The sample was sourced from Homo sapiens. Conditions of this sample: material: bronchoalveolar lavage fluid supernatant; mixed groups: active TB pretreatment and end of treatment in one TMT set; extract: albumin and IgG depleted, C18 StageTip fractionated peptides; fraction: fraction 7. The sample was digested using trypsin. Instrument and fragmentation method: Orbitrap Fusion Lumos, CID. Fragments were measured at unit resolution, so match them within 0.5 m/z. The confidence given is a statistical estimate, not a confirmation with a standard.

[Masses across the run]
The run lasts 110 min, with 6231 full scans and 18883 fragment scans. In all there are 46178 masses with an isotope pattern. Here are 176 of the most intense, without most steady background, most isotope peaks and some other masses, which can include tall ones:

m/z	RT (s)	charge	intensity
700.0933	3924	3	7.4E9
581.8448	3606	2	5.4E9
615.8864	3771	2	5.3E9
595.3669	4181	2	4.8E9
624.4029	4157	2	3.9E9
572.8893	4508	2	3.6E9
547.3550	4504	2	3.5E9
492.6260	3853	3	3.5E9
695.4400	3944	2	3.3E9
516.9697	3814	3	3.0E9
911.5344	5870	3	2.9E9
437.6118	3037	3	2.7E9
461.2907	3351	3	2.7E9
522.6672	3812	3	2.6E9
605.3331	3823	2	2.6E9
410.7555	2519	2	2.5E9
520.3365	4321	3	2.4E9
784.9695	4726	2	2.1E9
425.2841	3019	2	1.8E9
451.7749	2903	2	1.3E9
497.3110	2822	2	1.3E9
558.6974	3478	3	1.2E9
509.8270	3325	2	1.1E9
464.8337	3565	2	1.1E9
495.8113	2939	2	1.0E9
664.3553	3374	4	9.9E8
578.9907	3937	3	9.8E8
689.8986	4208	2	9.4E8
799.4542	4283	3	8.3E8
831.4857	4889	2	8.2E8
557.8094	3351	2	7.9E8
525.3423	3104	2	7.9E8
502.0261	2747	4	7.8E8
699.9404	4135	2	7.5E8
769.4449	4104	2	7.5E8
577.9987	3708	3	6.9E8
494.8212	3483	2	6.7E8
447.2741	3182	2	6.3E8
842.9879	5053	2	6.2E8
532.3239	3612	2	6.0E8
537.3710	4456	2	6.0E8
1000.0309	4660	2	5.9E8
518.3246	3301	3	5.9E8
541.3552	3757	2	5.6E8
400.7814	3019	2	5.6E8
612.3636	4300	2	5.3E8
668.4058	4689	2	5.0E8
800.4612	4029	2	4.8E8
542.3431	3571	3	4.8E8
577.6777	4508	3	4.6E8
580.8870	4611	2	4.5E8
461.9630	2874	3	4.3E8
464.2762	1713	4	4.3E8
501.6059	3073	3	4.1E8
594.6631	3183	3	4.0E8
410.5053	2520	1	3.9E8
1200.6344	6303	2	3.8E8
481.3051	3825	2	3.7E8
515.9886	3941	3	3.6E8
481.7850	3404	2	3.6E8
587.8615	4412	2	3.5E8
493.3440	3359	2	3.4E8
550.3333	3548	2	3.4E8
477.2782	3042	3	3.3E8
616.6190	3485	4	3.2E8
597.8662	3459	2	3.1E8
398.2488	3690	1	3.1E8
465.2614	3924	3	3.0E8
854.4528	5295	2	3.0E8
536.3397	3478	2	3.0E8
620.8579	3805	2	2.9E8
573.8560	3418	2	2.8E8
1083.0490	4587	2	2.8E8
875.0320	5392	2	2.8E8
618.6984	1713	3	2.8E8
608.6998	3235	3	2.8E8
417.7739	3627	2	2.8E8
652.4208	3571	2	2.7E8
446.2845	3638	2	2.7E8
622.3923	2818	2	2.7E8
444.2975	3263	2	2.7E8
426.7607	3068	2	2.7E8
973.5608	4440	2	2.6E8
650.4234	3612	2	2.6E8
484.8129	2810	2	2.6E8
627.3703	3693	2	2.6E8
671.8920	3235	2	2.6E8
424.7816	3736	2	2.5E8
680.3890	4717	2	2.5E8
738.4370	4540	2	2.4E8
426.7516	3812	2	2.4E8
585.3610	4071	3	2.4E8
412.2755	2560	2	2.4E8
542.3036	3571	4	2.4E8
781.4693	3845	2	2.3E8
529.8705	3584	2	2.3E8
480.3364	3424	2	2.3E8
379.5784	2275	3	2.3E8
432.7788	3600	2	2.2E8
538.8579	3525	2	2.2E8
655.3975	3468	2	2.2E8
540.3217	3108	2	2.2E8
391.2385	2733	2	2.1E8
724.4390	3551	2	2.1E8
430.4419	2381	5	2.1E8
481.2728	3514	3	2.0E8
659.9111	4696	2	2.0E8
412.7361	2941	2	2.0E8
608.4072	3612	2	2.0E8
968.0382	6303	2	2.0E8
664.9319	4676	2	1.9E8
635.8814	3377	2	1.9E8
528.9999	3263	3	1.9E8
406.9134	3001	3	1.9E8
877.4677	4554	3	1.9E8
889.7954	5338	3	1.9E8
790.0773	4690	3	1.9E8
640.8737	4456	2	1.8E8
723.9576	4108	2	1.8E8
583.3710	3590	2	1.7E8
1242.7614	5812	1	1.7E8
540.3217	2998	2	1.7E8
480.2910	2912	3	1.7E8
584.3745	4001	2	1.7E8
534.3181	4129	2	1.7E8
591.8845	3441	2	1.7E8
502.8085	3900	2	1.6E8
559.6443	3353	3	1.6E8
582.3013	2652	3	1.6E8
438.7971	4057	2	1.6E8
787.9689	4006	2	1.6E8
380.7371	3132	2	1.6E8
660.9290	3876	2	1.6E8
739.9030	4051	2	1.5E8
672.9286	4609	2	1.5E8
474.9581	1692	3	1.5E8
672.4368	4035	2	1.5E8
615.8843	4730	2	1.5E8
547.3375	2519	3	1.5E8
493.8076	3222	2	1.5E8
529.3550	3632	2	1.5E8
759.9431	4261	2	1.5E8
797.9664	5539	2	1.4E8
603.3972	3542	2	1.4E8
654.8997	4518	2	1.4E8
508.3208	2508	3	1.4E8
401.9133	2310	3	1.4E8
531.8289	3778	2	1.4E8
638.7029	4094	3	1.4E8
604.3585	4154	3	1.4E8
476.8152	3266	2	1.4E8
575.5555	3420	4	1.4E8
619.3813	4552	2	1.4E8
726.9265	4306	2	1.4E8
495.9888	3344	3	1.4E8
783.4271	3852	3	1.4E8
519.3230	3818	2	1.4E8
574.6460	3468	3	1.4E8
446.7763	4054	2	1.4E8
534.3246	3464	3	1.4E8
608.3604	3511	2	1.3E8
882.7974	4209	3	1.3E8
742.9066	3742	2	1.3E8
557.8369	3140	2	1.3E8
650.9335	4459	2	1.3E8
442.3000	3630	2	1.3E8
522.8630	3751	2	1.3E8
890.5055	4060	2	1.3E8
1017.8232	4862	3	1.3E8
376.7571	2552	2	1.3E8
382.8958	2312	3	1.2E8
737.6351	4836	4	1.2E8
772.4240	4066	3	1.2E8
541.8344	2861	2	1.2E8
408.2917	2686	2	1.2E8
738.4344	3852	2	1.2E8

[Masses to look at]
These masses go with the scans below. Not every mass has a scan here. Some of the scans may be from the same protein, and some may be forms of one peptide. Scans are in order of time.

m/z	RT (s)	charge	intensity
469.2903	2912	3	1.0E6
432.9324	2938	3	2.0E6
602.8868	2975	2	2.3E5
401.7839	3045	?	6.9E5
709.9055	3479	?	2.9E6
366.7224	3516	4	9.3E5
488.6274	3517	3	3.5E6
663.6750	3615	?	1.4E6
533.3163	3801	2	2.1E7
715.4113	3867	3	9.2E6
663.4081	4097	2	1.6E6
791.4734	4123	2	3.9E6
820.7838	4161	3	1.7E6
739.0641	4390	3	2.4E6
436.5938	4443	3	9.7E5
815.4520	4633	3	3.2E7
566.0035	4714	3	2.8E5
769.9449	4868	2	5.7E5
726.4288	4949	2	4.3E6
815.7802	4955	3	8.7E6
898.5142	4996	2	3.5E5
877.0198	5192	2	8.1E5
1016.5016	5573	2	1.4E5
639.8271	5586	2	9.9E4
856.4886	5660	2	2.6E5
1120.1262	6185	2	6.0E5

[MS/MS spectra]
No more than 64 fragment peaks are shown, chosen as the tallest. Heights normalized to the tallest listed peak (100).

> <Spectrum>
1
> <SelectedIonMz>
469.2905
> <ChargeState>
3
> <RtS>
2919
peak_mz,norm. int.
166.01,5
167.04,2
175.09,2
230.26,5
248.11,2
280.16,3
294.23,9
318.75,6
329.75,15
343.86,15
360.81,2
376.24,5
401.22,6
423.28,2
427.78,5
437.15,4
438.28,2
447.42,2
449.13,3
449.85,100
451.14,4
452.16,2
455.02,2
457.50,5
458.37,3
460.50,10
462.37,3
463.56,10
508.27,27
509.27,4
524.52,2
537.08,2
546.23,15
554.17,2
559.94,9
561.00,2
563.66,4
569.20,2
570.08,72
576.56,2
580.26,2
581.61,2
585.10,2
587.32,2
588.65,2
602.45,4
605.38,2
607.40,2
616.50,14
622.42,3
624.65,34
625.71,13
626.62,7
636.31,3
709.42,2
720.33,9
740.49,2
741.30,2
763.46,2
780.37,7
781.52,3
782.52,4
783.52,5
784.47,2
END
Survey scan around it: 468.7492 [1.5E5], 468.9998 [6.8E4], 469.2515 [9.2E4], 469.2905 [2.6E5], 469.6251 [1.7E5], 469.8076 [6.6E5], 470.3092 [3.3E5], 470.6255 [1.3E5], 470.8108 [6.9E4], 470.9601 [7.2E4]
Possible sequences: {"[TMT6plex]-K[TMT6plex]VPN[Deamidated]GYLR": 0.95}
Protein: Tartrate-resistant acid phosphatase type 5 (ACP5, P13686)
Assigned peaks: 294.23 [b1++]; 343.86 [b2++]; 449.85 [b4++]; 451.14 [y3]; 463.56 [precursor-H2O+++]; 508.27 [y4]; 509.27 [y4 isotope]; 559.94 [b6++]; 616.50 [b7++]; 720.33 [y6]; 783.52 [b3]; 784.47 [b3 isotope]

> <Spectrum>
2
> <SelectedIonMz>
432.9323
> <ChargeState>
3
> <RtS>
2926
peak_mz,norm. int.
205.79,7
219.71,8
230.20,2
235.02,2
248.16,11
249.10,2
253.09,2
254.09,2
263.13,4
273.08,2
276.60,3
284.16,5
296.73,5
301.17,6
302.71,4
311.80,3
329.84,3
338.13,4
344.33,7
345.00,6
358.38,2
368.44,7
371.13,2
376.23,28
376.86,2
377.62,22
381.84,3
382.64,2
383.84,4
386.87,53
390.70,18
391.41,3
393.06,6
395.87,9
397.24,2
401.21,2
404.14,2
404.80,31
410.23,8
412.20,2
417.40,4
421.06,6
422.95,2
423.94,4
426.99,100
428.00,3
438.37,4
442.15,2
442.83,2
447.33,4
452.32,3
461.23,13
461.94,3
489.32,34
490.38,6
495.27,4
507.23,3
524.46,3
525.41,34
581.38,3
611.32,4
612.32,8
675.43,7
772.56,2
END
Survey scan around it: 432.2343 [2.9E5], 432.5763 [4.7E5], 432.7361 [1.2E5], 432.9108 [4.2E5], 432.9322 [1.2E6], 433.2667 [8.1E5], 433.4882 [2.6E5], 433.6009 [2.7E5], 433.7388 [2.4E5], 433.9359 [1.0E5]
Possible sequences: {"[TMT6plex]-AHSPWLK[TMT6plex]": 0.99}
Protein: Complement C4-B (C4B, P0C0L5) (or a close relative)
Assigned peaks: 301.17 [b1]; 376.23 [y1]; 386.87 [y4++]; 395.87 [b5-H2O++]; 404.80 [b5++]; 410.23 [a2]; 426.99 [precursor-H2O+++]; 438.37 [b2]; 461.23 [b6++]; 489.32 [y2]; 490.38 [y2 isotope]; 507.23 [b3-H2O]; 525.41 [b3]; 675.43 [y3]

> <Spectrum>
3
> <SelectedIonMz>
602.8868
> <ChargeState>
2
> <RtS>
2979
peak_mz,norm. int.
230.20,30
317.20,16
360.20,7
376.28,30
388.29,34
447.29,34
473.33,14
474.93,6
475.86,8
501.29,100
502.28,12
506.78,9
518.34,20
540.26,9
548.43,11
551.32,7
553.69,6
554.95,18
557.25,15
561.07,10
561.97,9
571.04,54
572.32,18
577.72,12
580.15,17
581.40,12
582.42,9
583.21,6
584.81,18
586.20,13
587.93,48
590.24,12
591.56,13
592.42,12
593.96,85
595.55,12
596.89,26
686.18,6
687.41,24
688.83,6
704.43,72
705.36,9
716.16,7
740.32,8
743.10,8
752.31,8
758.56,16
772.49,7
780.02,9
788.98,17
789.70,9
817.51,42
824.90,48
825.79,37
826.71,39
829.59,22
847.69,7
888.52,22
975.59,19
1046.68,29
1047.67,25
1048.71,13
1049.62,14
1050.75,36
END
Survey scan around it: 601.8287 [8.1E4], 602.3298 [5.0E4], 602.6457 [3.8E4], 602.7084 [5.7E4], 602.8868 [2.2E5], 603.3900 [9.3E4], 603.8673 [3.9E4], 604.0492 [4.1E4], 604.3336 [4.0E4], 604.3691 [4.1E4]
Possible sequences: {"[TMT6plex]-SAIVSAAK[TMT6plex]": 0.98}
Protein: Cytosol aminopeptidase (LAP3, P28838)
Assigned peaks: 317.20 [b1]; 360.20 [a2]; 376.28 [y1]; 388.29 [b2]; 447.29 [y2]; 473.33 [a3]; 501.29 [b3]; 502.28 [b3 isotope]; 518.34 [y3]; 593.96 [precursor-H2O++]; 687.41 [b5]; 704.43 [y5]; 705.36 [y5 isotope]; 758.56 [b6]; 817.51 [y6]; 829.59 [b7]; 888.52 [y7]

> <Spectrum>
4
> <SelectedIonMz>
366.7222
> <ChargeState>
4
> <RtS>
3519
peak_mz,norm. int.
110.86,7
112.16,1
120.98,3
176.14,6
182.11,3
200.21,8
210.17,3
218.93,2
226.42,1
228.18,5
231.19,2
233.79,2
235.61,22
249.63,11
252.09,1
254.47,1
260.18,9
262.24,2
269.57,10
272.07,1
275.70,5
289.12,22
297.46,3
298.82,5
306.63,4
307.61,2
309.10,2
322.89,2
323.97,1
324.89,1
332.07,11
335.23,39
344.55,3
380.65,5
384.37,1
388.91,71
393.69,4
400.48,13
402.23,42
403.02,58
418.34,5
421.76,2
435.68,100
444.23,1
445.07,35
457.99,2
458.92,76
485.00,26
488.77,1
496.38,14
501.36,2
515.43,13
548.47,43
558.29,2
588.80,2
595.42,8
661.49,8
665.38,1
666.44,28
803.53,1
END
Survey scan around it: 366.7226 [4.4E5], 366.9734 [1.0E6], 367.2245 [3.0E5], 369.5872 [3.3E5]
Possible sequences: {"[TMT6plex]-EHVAHLLFLR": 0.99}
Protein: Alpha-1-acid glycoprotein 2 (ORM2, P19652)
Assigned peaks: 402.23 [b5++]; 418.34 [y3-NH3]; 435.68 [y7++]; 458.92 [b6++]; 485.00 [y8++]; 496.38 [b2]; 515.43 [b7++]; 548.47 [y4]; 595.42 [b3]; 661.49 [y5]; 666.44 [b4]; 803.53 [b5]

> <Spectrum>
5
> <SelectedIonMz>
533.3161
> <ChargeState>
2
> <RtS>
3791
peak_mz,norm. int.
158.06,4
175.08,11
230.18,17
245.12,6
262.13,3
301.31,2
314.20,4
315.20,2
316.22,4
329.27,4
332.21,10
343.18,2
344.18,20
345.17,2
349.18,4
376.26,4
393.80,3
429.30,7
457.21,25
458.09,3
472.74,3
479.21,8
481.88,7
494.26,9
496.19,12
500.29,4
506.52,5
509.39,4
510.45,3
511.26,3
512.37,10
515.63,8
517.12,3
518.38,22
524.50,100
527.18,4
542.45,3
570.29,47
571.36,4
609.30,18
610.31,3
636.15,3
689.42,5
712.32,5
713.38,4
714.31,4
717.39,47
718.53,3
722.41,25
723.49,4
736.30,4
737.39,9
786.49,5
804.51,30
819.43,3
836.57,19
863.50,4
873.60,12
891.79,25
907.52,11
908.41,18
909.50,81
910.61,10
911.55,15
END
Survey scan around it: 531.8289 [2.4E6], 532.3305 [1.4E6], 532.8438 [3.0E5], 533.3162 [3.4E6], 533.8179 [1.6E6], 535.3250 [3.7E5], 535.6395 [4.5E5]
Possible sequences: {"[TMT6plex]-NLLFSSR": 0.99}
Protein: Complement C4-B (C4B, P0C0L5) (or a close relative)
Assigned peaks: 158.06 [y1-NH3]; 175.08 [y1]; 245.12 [y2-NH3]; 262.13 [y2]; 316.22 [a1]; 332.21 [y3-NH3]; 344.18 [b1]; 349.18 [y3]; 429.30 [a2]; 457.21 [b2]; 458.09 [b2 isotope]; 479.21 [y4-NH3]; 496.19 [y4]; 524.50 [precursor-H2O++]; 542.45 [a3]; 570.29 [b3]; 571.36 [b3 isotope]; 609.30 [y5]; 610.31 [y5 isotope]; 689.42 [a4]; 717.39 [b4]; 718.53 [b4 isotope]; 722.41 [y6]; 723.49 [y6 isotope]; 786.49 [b5-H2O]; 804.51 [b5]; 863.50 [a6]

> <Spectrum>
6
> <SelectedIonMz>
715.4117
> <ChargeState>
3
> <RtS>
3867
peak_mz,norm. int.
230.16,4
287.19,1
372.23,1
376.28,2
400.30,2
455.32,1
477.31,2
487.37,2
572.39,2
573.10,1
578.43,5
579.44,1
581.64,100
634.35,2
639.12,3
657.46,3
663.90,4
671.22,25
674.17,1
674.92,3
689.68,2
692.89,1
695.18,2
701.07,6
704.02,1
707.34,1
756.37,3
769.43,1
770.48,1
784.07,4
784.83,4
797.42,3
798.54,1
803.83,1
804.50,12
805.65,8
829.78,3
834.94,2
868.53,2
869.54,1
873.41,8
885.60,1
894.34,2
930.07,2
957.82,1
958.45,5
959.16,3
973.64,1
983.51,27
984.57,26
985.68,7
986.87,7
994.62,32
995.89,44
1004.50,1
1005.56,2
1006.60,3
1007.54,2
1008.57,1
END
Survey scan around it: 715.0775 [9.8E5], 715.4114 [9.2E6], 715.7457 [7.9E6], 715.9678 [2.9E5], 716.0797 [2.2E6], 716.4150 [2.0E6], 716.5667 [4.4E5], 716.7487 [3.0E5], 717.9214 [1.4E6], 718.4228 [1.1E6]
Possible sequences: {"[TMT6plex]-GLSFYADK[TMT6plex]PETTK[TMT6plex]": 0.99}
Protein: Alpha-1-acid glycoprotein 2 (ORM2, P19652)
Assigned peaks: 376.28 [y1]; 400.30 [b2]; 487.37 [b3]; 578.43 [y3]; 579.44 [y3 isotope]; 581.64 [y6++]; 634.35 [b4]; 639.12 [y7++]; 671.22 [b8++]; 784.07 [b10++]; 797.42 [b5]; 798.54 [b5 isotope]; 804.50 [y5]; 868.53 [b6]; 869.54 [b6 isotope]; 983.51 [b7]

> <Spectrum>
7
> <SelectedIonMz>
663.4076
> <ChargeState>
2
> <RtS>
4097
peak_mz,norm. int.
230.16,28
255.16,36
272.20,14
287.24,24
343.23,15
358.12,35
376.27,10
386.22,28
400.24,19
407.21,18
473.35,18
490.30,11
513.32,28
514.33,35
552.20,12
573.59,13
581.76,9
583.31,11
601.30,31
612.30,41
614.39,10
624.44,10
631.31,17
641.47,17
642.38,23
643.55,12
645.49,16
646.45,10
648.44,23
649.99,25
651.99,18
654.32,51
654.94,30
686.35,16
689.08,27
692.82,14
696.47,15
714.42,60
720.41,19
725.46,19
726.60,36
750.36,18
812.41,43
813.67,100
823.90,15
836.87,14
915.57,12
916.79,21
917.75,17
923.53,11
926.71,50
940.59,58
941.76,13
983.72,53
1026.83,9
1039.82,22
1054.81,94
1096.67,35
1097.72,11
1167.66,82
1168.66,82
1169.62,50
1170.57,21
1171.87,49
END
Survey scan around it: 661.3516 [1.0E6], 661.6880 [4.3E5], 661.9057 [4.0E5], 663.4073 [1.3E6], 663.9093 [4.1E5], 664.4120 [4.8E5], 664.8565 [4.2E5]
Possible sequences: {"[TMT6plex]-GVQSLVLGAPR": 0.99}
Protein: Integrin alpha-X (ITGAX, P20702)
Assigned peaks: 272.20 [y2]; 287.24 [b1]; 343.23 [y3]; 358.12 [a2]; 386.22 [b2]; 400.24 [y4]; 513.32 [y5]; 514.33 [b3]; 583.31 [b4-H2O]; 601.30 [b4]; 612.30 [y6]; 654.32 [precursor-H2O++]; 696.47 [b5-H2O]; 714.42 [b5]; 725.46 [y7]; 812.41 [y8]; 813.67 [b6]; 923.53 [y9-NH3]; 926.71 [b7]; 940.59 [y9]; 941.76 [y9 isotope]; 983.72 [b8]; 1039.82 [y10]; 1054.81 [b9]

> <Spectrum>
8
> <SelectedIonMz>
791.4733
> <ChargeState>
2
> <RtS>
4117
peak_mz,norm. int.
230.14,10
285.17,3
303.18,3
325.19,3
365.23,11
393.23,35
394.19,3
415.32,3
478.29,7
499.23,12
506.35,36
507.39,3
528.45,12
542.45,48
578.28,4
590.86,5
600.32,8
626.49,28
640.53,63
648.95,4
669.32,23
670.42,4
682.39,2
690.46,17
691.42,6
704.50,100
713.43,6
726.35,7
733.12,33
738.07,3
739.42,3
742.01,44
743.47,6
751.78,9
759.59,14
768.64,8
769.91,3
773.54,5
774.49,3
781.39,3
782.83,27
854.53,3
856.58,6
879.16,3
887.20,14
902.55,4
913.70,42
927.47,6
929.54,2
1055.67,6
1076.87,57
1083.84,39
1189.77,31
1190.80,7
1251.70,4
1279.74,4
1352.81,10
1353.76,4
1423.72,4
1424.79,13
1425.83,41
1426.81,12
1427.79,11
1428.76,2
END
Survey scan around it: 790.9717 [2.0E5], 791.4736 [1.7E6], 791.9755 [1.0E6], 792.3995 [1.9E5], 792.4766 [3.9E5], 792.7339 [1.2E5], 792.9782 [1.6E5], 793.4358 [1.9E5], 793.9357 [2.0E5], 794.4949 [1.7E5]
Possible sequences: {"[TMT6plex]-YIYGK[TMT6plex]PVQGV": 0.99}
Protein: Complement C4-B (C4B, P0C0L5) (or a close relative)
Assigned peaks: 285.17 [y3-H2O]; 303.18 [y3]; 365.23 [a1]; 393.23 [b1]; 394.19 [b1 isotope]; 478.29 [a2]; 499.23 [y5]; 506.35 [b2]; 507.39 [b2 isotope]; 542.45 [b5++]; 640.53 [b7++]; 669.32 [b3]; 670.42 [b3 isotope]; 704.50 [b8++]; 726.35 [b4]; 733.12 [b9++]; 782.83 [precursor-H2O++]; 856.58 [y6]; 913.70 [y7]; 1055.67 [a5]; 1076.87 [y8]; 1083.84 [b5]; 1189.77 [y9]; 1190.80 [y9 isotope]; 1279.74 [b7]

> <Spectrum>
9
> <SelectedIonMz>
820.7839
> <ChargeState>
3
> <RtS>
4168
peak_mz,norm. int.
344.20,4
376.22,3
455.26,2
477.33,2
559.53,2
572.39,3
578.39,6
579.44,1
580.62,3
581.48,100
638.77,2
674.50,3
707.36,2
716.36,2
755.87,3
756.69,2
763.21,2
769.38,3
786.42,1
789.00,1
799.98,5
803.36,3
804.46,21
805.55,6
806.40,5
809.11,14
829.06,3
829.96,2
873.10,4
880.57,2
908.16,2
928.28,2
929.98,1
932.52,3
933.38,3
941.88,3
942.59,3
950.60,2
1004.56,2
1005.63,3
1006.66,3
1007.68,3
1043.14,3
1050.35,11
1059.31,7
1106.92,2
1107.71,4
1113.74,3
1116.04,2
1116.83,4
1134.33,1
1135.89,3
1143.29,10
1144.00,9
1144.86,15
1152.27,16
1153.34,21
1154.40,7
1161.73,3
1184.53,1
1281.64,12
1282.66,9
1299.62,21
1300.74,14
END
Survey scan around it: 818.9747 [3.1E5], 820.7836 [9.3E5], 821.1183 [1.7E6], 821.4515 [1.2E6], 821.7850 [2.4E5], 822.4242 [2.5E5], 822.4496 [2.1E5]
Against scan 6, this peptide measures about 316.12 Da heavier. Recurring here: that scan's y1, y3, y5 and y6++. Shifted by that mass: scan 6's b2 to 716.36 (b4 here), b3 to 803.36 (b5 here), b5 to 1113.74 (b7 here), b6 to 1184.53 (b8 here), b7 to 1299.62 (b9 here).
Possible sequences: {"[TMT6plex]-NW[Oxidation]GLSFYADK[TMT6plex]PETTK[TMT6plex]": 0.70, "something else": 0.30}
Protein: Alpha-1-acid glycoprotein 2 (ORM2, P19652), if the peptide is right
Assigned peaks: 344.20 [b1]; 376.22 [y1]; 578.39 [y3]; 579.44 [y3 isotope]; 581.48 [y6++]; 674.50 [y8++]; 707.36 [y4]; 716.36 [b4]; 755.87 [y9++]; 803.36 [b5]; 804.46 [y5]; 805.55 [y5 isotope]; 829.06 [b10++]; 873.10 [y11++]; 932.52 [b6-H2O]; 1043.14 [b14++]; 1050.35 [y14-H2O++]; 1059.31 [y14++]; 1113.74 [b7]; 1144.86 [y6-NH3]; 1161.73 [y6]; 1184.53 [b8]; 1281.64 [b9-H2O]; 1282.66 [b9-H2O isotope]; 1299.62 [b9]; 1300.74 [b9 isotope]

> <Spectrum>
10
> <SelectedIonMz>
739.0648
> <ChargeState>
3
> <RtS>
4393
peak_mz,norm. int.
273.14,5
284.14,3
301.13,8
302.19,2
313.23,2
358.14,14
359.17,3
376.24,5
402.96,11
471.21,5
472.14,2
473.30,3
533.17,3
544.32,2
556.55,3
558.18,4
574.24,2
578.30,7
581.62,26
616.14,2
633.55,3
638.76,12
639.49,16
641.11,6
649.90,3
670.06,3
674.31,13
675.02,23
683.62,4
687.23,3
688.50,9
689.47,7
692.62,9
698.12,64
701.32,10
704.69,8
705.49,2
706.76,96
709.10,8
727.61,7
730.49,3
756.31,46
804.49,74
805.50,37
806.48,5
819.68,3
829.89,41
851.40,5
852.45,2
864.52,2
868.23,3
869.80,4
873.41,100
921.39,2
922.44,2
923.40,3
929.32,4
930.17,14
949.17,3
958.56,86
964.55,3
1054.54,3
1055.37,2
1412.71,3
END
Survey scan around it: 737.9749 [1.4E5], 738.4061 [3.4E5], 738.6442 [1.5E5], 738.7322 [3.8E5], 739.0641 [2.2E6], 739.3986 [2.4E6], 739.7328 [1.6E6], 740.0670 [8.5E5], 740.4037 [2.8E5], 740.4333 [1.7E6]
Compared with scan 6, this peptide measures about 70.96 Da heavier. Recurring here: scan 6's y1, y3, y5, y6++ and y7++. Moved by the same mass, divided by the ion's charge: that scan's b2 to 471.21 (b4 here), b3 to 558.18 (b5 here), b5 to 868.23 (b7 here), b7 to 1054.54 (b9 here), b8++ to 706.76 (b10++ here).
Possible sequences: {"NWGLSFYADK[TMT6plex]PETTK[TMT6plex]": 0.99}
Protein: Alpha-1-acid glycoprotein 2 (ORM2, P19652)
Assigned peaks: 273.14 [a2]; 284.14 [b2-NH3]; 301.13 [b2]; 358.14 [b3]; 359.17 [b3 isotope]; 376.24 [y1]; 402.96 [y5++]; 471.21 [b4]; 558.18 [b5]; 578.30 [y3]; 581.62 [y6++]; 638.76 [y7++]; 674.31 [y8++]; 687.23 [b6-H2O]; 688.50 [b6-NH3]; 701.32 [y14+++]; 706.76 [b10++]; 756.31 [y9++]; 804.49 [y5]; 805.50 [y5 isotope]; 819.68 [b12++]; 829.89 [y10++]; 851.40 [b7-NH3]; 852.45 [b7-NH3 isotope]; 868.23 [b7]; 873.41 [y11++]; 922.44 [b8-NH3]; 1054.54 [b9]; 1055.37 [b9 isotope]

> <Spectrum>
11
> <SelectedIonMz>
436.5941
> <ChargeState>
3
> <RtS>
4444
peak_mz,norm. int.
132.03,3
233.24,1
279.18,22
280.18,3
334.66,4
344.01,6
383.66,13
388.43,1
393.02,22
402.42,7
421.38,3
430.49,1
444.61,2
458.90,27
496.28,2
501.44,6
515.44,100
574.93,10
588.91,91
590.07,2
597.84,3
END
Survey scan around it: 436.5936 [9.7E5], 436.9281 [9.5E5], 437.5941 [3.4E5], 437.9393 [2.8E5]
Against scan 4, the neutral mass is about 156.10 Da lighter. Recurring here: that scan's b2, b5++, b6++ and b7++.
Possible sequences: {"[TMT6plex]-EHVAHLLFL": 0.99}
Protein: Alpha-1-acid glycoprotein 2 (ORM2, P19652)
Assigned peaks: 132.03 [y1]; 279.18 [y2]; 344.01 [b7+++]; 393.02 [b8+++ or b5-H2O++]; 402.42 [b5++]; 458.90 [b6++]; 496.28 [b2]; 515.44 [b7++]; 588.91 [b8++]

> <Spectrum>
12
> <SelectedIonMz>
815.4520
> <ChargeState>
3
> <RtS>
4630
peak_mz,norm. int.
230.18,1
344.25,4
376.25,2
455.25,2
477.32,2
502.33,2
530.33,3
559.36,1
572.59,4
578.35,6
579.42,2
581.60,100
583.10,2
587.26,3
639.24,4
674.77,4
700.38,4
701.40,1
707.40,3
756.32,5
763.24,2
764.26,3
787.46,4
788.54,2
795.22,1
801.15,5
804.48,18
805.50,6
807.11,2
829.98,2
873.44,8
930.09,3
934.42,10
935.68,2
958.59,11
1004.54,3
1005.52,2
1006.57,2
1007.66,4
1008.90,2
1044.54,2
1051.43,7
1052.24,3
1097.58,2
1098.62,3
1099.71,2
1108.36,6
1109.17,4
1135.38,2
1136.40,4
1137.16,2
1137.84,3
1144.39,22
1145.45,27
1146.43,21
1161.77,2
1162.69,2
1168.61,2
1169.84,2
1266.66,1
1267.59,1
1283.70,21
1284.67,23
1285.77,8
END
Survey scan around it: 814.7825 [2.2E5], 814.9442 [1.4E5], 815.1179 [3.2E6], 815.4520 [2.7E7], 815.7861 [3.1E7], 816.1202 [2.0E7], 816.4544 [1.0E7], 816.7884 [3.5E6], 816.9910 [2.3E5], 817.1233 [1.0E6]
Against scan 10, this peptide measures about 229.16 Da heavier. The peaks in common include that scan's y1, y3, y5 and y6++. Moved by the same mass: that scan's b2 to 530.33, b3 to 587.26, b4 to 700.38, b7 to 1097.58, b9 to 1283.70.
Possible sequences: {"[TMT6plex]-NWGLSFYADK[TMT6plex]PETTK[TMT6plex]": 0.99}
Protein: Alpha-1-acid glycoprotein 2 (ORM2, P19652)
Assigned peaks: 344.25 [b1]; 376.25 [y1]; 477.32 [y2]; 502.33 [a2]; 530.33 [b2]; 578.35 [y3]; 579.42 [y3 isotope]; 581.60 [y6++]; 587.26 [b3]; 700.38 [b4]; 701.40 [b4 isotope]; 707.40 [y4]; 804.48 [y5]; 805.50 [y5 isotope]; 934.42 [b6]; 1097.58 [b7]; 1161.77 [y6]; 1168.61 [b8]; 1283.70 [b9]

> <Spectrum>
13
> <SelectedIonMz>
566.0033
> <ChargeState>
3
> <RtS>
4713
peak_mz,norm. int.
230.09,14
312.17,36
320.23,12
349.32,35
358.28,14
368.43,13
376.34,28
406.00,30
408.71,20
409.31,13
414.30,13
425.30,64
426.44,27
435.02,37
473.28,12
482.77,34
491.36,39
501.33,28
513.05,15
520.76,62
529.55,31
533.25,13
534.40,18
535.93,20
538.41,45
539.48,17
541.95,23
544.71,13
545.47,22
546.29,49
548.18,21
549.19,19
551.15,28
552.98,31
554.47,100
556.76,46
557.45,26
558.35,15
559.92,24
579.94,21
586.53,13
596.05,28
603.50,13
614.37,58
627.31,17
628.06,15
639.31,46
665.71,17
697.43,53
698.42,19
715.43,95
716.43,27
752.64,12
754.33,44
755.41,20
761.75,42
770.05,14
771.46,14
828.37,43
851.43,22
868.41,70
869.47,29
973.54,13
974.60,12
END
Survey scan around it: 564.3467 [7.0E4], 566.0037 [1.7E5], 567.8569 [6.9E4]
Possible sequences: {"[TMT6plex]-IASLTLNDTLLHR": 0.99}
Protein: Calpain-1 catalytic subunit (CAPN1, P07384)
Assigned peaks: 312.17 [y2]; 320.23 [y5++]; 414.30 [b2]; 425.30 [y3]; 435.02 [y7++]; 473.28 [a3]; 491.36 [y8++]; 501.33 [b3]; 529.55 [b8++]; 538.41 [y4]; 539.48 [y4 isotope]; 541.95 [y9++]; 579.94 [b9++]; 614.37 [b4]; 639.31 [y5]; 697.43 [b5-H2O]; 698.42 [b5-H2O isotope]; 715.43 [b5]; 716.43 [b5 isotope]; 752.64 [b12-H2O++]; 754.33 [y6]; 755.41 [y6 isotope]; 761.75 [b12++]; 828.37 [b6]; 868.41 [y7]; 869.47 [y7 isotope]

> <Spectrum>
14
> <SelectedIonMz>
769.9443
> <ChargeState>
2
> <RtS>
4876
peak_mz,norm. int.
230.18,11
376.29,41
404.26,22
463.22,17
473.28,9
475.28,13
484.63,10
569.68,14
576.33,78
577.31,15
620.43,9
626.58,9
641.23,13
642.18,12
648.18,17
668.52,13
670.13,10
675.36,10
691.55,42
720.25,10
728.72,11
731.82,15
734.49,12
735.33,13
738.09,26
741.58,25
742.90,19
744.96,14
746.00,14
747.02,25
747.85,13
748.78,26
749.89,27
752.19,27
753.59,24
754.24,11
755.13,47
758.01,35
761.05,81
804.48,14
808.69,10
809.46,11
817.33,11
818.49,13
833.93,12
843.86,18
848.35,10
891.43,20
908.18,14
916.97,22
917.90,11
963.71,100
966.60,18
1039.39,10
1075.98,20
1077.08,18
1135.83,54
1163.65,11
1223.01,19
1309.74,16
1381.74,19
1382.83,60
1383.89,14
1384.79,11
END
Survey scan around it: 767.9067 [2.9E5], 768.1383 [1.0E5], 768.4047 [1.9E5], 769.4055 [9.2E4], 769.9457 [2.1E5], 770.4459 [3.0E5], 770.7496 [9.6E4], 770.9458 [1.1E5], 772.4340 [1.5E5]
Possible sequences: {"[TMT6plex]-SSPFSLDLSK[TMT6plex]": 0.99}
Protein: Complement C4-B (C4B, P0C0L5) (or a close relative)
Assigned peaks: 376.29 [y1 or a2]; 404.26 [b2]; 463.22 [y2]; 473.28 [a3]; 576.33 [y3]; 577.31 [y3 isotope]; 620.43 [a4]; 691.55 [y4]; 735.33 [b5]; 761.05 [precursor-H2O++]; 804.48 [y5]; 848.35 [b6]; 891.43 [y6]; 963.71 [b7]; 1135.83 [y8]; 1163.65 [b9]; 1223.01 [y9]

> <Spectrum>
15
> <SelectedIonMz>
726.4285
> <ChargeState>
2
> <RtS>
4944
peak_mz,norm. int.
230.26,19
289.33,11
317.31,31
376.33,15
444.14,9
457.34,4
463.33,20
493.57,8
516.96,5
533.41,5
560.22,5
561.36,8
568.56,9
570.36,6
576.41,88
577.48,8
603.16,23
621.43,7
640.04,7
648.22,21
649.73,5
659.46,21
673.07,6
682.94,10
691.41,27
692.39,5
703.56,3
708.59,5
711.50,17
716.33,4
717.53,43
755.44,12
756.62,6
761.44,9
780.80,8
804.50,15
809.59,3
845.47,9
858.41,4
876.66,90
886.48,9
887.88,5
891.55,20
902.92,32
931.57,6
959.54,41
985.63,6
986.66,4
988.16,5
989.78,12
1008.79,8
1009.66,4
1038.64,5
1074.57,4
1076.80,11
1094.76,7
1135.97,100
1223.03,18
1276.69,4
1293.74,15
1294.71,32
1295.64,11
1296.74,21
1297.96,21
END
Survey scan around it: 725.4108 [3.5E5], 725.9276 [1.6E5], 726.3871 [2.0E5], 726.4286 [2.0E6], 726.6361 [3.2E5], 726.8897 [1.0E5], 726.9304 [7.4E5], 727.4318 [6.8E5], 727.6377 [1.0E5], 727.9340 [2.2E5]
Compared with scan 14, the neutral mass is about 87.03 Da lighter. The peaks in common include that scan's y2, y3, y4, y5, y6 and y8. Moved by the same mass: scan 14's b2 to 317.31 (b1 here), b5 to 648.22 (b4 here), b6 to 761.44 (b5 here), b7 to 876.66 (b6 here), b9 to 1076.80 (b8 here).
Possible sequences: {"[TMT6plex]-SPFSLDLSK[TMT6plex]": 0.99}
Protein: Complement C4-B (C4B, P0C0L5) (or a close relative)
Assigned peaks: 289.33 [a1]; 317.31 [b1]; 376.33 [y1]; 463.33 [y2]; 533.41 [a3]; 561.36 [b3]; 568.56 [y8++]; 576.41 [y3]; 577.48 [y3 isotope]; 648.22 [b4]; 691.41 [y4]; 692.39 [y4 isotope]; 717.53 [precursor-H2O++]; 761.44 [b5]; 804.50 [y5]; 858.41 [b6-H2O]; 876.66 [b6]; 891.55 [y6]; 989.78 [b7]; 1038.64 [y7]; 1076.80 [b8]; 1135.97 [y8]

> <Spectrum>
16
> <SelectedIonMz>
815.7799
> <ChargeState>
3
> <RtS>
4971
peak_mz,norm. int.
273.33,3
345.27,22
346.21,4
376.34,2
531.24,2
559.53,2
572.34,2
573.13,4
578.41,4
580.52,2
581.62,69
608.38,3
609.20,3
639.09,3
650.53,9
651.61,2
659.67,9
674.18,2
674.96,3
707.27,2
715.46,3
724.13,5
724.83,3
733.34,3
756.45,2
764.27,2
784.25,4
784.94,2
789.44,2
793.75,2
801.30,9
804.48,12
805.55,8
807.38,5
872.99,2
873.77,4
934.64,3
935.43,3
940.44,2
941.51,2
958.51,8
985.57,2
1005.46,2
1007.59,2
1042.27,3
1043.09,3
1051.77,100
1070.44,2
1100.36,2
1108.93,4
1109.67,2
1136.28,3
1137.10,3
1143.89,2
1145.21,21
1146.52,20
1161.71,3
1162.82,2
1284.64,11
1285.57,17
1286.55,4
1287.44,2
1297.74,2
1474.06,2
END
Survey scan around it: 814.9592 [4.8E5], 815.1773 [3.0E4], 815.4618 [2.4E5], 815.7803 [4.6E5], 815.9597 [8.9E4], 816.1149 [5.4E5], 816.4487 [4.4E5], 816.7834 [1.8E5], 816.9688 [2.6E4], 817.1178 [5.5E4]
Compared with scan 12, this peptide measures about 0.98 Da heavier. Recurring here: scan 12's y1, y3, y4, y5, y6 and y6++.
Possible sequences: {"[TMT6plex]-N[Deamidated]WGLSFYADK[TMT6plex]PETTK[TMT6plex]": 0.95}
Protein: Alpha-1-acid glycoprotein 2 (ORM2, P19652)
Assigned peaks: 345.27 [b1]; 376.34 [y1]; 531.24 [b2]; 578.41 [y3]; 581.62 [y6++]; 707.27 [y4]; 804.48 [y5]; 805.55 [y5 isotope]; 872.99 [y11++]; 934.64 [b12++]; 935.43 [b6]; 1143.89 [y6-H2O]; 1161.71 [y6]; 1162.82 [y6 isotope]; 1284.64 [b9]

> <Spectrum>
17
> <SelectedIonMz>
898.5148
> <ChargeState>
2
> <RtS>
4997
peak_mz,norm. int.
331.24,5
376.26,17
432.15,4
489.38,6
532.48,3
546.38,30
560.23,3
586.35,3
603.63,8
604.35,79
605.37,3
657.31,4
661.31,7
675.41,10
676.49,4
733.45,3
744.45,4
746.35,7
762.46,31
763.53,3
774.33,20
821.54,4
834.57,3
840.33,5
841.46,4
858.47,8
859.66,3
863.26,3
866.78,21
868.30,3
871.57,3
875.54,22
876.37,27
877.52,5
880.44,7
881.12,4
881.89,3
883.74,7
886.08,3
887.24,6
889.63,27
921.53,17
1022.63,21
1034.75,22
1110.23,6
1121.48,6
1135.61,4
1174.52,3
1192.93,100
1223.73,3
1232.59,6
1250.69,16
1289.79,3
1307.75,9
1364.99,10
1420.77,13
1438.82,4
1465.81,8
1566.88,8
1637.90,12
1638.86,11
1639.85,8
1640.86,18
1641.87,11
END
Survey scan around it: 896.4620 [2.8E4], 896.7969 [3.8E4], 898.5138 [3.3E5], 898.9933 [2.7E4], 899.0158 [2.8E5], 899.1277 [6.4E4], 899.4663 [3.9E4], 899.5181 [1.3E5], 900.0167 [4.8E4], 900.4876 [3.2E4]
Possible sequences: {"[TMT6plex]-TNLYISEAEGLK[TMT6plex]": 0.90, "[TMT6plex]-TTNESLLTSFPK[TMT6plex]": 0.05}
More than one sequence is compatible with the scan.
Assigned peaks (first sequence): 331.24 [b1]; 376.26 [y1]; 489.38 [y2]; 546.38 [y3]; 675.41 [y4]; 733.45 [y11++]; 746.35 [y5]; 834.57 [b5]; 858.47 [y6-NH3]; 859.66 [y6-NH3 isotope]; 875.54 [y6]; 889.63 [precursor-H2O++]; 921.53 [b6]; 1022.63 [a7]; 1121.48 [b8]; 1232.59 [b9-H2O]; 1250.69 [b9]; 1289.79 [b10-H2O]; 1307.75 [b10]; 1420.77 [b11]; 1465.81 [y11]

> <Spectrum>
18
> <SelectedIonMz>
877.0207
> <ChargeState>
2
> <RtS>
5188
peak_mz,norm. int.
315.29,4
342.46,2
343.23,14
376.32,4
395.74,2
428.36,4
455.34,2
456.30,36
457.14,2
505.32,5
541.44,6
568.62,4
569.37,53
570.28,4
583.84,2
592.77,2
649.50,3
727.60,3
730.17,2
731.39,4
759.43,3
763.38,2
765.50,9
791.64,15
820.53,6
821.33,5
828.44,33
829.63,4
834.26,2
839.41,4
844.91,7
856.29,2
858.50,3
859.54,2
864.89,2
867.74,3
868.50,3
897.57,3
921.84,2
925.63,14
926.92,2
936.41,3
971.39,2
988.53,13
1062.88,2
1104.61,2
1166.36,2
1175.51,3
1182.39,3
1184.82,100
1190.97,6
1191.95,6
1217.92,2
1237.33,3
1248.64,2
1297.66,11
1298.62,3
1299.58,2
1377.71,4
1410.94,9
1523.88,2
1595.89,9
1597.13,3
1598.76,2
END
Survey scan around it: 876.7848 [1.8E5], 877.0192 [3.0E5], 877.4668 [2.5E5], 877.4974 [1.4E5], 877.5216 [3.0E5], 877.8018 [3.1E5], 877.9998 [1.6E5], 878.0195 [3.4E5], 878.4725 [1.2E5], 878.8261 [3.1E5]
Possible sequences: {"[TMT6plex]-LLLPVC[Carbamidomethyl]PPEEK[TMT6plex]": 0.99}
Protein: Glutathione S-transferase A1 (GSTA1, P08263)
Assigned peaks: 315.29 [a1]; 343.23 [b1]; 376.32 [y1]; 428.36 [a2]; 456.30 [b2]; 457.14 [b2 isotope]; 505.32 [y2]; 541.44 [a3]; 569.37 [b3]; 570.28 [b3 isotope]; 731.39 [y4]; 765.50 [b5]; 828.44 [y5]; 829.63 [y5 isotope]; 897.57 [a6]; 925.63 [b6]; 971.39 [y6-NH3]; 988.53 [y6]; 1184.82 [y8]; 1248.64 [b9]; 1297.66 [y9]; 1298.62 [y9 isotope]; 1377.71 [b10]; 1410.94 [y10]

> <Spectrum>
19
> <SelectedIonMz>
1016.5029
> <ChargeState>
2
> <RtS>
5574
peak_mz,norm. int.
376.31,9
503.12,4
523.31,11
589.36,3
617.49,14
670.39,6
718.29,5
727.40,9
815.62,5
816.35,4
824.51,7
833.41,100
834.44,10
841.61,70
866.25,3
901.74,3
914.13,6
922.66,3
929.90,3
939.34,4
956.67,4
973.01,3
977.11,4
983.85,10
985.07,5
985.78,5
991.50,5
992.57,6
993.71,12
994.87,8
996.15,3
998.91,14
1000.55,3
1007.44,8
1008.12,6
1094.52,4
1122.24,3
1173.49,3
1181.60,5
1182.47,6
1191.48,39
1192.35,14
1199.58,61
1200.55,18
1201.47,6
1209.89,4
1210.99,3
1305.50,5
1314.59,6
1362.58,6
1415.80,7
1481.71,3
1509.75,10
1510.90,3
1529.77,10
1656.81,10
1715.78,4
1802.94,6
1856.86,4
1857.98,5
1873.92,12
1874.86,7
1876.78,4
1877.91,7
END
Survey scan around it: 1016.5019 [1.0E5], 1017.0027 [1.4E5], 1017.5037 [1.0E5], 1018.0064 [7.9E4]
Possible sequences: {"[TMT6plex]-SWNTDWGDNGFFK[TMT6plex]": 0.99}
Protein: Cathepsin B (CTSB, P07858)
Assigned peaks: 376.31 [y1]; 503.12 [b2]; 523.31 [y2]; 589.36 [a3]; 617.49 [b3]; 670.39 [y3]; 718.29 [b4]; 727.40 [y4]; 815.62 [b5-H2O]; 816.35 [b5-NH3]; 824.51 [y5-NH3]; 833.41 [b5]; 834.44 [b5 isotope]; 841.61 [y5]; 956.67 [y6]; 991.50 [a6]; 1007.44 [precursor-H2O++]; 1173.49 [b8-H2O]; 1181.60 [y8-H2O]; 1182.47 [y8-NH3]; 1191.48 [b8]; 1192.35 [b8 isotope]; 1199.58 [y8]; 1200.55 [y8 isotope]; 1305.50 [b9]; 1314.59 [y9]; 1362.58 [b10]; 1415.80 [y10]; 1481.71 [a11]; 1509.75 [b11]; 1510.90 [b11 isotope]; 1529.77 [y11]; 1656.81 [b12]; 1715.78 [y12]

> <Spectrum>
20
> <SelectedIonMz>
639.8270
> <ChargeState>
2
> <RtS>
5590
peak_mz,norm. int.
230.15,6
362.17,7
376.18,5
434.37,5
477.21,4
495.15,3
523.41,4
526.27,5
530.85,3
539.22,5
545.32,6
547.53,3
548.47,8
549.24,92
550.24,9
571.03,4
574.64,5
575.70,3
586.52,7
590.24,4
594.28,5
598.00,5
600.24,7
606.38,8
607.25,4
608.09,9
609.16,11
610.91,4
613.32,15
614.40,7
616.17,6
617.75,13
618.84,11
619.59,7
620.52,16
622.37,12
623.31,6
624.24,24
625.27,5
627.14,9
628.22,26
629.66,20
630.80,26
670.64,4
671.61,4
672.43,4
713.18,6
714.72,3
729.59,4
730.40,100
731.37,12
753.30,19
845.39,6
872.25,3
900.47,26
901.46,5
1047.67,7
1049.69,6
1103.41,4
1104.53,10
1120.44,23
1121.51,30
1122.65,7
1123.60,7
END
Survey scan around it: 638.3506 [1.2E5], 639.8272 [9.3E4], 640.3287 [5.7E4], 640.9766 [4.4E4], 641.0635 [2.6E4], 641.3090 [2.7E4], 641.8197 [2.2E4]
Possible sequences: {"[TMT6plex]-GFDGFFFGR": 0.99}
Protein: Lysosomal alpha-mannosidase (MAN2B1, O00754)
Assigned peaks: 362.17 [y3-NH3]; 434.37 [b2]; 526.27 [y4]; 549.24 [b3]; 550.24 [b3 isotope]; 606.38 [b4]; 630.80 [precursor-H2O++]; 730.40 [y6]; 731.37 [y6 isotope]; 753.30 [b5]; 845.39 [y7]; 900.47 [b6]; 901.46 [b6 isotope]; 1047.67 [b7]; 1104.53 [b8]

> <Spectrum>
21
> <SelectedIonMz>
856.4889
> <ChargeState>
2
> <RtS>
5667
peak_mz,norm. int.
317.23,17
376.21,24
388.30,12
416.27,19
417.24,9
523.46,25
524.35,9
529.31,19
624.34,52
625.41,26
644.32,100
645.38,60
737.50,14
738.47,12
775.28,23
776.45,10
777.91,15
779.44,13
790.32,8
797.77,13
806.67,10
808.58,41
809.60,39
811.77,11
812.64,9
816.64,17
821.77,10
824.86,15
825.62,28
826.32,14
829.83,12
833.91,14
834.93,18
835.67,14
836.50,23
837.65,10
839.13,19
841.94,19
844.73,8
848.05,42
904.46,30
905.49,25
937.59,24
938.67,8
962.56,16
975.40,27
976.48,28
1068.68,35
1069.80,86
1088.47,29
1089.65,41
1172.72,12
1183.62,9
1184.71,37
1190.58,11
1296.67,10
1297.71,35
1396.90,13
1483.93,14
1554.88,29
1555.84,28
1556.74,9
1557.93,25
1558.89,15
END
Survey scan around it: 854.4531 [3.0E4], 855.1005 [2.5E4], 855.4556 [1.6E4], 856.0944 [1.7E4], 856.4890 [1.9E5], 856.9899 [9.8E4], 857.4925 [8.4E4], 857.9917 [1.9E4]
Possible sequences: {"[TMT6plex]-SVLDMEAITFK[TMT6plex]": 0.99}
Protein: Calpain-1 catalytic subunit (CAPN1, P07384)
Assigned peaks: 317.23 [b1]; 376.21 [y1]; 388.30 [a2]; 416.27 [b2]; 523.46 [y2]; 524.35 [y2 isotope]; 529.31 [b3]; 624.34 [y3]; 625.41 [y3 isotope]; 644.32 [b4]; 737.50 [y4]; 775.28 [b5]; 776.45 [b5 isotope]; 808.58 [y5]; 904.46 [b6]; 937.59 [y6]; 938.67 [y6 isotope]; 975.40 [b7]; 1068.68 [y7]; 1088.47 [b8]; 1183.62 [y8]; 1296.67 [y9]

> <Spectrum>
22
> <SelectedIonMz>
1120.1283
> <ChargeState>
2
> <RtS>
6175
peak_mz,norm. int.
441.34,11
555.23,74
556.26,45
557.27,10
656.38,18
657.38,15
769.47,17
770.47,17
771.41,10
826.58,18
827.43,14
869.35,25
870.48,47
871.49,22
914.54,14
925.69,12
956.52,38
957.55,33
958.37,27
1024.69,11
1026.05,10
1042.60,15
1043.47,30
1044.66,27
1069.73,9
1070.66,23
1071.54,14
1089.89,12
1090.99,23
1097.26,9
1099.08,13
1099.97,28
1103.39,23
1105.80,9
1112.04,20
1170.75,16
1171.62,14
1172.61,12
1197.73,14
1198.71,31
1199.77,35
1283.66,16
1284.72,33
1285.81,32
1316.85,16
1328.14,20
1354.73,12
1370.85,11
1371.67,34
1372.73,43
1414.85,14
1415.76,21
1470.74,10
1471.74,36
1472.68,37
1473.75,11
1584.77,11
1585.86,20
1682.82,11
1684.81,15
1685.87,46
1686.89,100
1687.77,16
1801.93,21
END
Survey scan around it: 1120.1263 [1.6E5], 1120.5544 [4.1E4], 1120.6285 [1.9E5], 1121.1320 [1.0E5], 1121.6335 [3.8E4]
Possible sequences: {"[TMT6plex]-PLDTLGSEGALSPGGVASLLR": 0.90}
Protein: Complement C4-B (C4B, P0C0L5) (or a close relative)
Assigned peaks: 555.23 [b3]; 656.38 [b4]; 769.47 [b5]; 826.58 [b6]; 869.35 [y9]; 956.52 [y10]; 1024.69 [b8-H2O]; 1042.60 [b8]; 1069.73 [y11]; 1170.75 [b10]; 1171.62 [b10 isotope]; 1197.73 [y13]; 1283.66 [b11]; 1370.85 [b12]; 1470.74 [y16]; 1684.81 [y18]

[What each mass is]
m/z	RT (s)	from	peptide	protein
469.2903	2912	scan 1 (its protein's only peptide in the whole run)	[TMT6plex]-K[TMT6plex]VPN[Deamidated]GYLR	ACP5 (rests on one peptide)
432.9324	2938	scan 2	[TMT6plex]-AHSPWLK[TMT6plex]	C4B (or a close relative)
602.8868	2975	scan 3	[TMT6plex]-SAIVSAAK[TMT6plex]	LAP3
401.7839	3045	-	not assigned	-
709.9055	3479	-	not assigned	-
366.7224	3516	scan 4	[TMT6plex]-EHVAHLLFLR	ORM2
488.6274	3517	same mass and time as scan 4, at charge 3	[TMT6plex]-EHVAHLLFLR	ORM2
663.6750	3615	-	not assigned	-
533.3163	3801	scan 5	[TMT6plex]-NLLFSSR	C4B (or a close relative)
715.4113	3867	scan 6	[TMT6plex]-GLSFYADK[TMT6plex]PETTK[TMT6plex]	ORM2
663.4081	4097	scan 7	[TMT6plex]-GVQSLVLGAPR	ITGAX
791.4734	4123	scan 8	[TMT6plex]-YIYGK[TMT6plex]PVQGV	C4B (or a close relative)
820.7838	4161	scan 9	[TMT6plex]-NW[Oxidation]GLSFYADK[TMT6plex]PETTK[TMT6plex] (uncertain)	ORM2, if the peptide is right
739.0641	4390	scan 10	NWGLSFYADK[TMT6plex]PETTK[TMT6plex]	ORM2
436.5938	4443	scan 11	[TMT6plex]-EHVAHLLFL	ORM2
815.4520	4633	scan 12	[TMT6plex]-NWGLSFYADK[TMT6plex]PETTK[TMT6plex]	ORM2
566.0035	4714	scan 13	[TMT6plex]-IASLTLNDTLLHR	CAPN1
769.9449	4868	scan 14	[TMT6plex]-SSPFSLDLSK[TMT6plex]	C4B (or a close relative)
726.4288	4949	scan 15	[TMT6plex]-SPFSLDLSK[TMT6plex]	C4B (or a close relative)
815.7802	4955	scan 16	[TMT6plex]-N[Deamidated]WGLSFYADK[TMT6plex]PETTK[TMT6plex]	ORM2
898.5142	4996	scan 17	[TMT6plex]-TNLYISEAEGLK[TMT6plex]	-
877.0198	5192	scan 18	[TMT6plex]-LLLPVC[Carbamidomethyl]PPEEK[TMT6plex]	GSTA1
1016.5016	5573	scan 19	[TMT6plex]-SWNTDWGDNGFFK[TMT6plex]	CTSB
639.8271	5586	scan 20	[TMT6plex]-GFDGFFFGR	MAN2B1
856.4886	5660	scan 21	[TMT6plex]-SVLDMEAITFK[TMT6plex]	CAPN1
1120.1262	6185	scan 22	[TMT6plex]-PLDTLGSEGALSPGGVASLLR	C4B (or a close relative)

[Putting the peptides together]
- Scans 2, 5, 8, 14, 15 and 22: 6 peptides of Complement C4-B (C4B, P0C0L5). These scans cover residues 112-118, 131-137, 270-279, 364-373 and 985-1005 of its 1744 residues. Each could also come from a close relative.
- Scans 4, 6, 10, 11, 12 and 16: 4 peptides of Alpha-1-acid glycoprotein 2 (ORM2, P19652). These scans cover residues 114-123 and 139-153 of its 201 residues. Scan 9 may belong here too.
- Scans 13 and 21: 2 peptides of Calpain-1 catalytic subunit (CAPN1, P07384). These scans cover residues 121-133 and 256-266 of its 714 residues.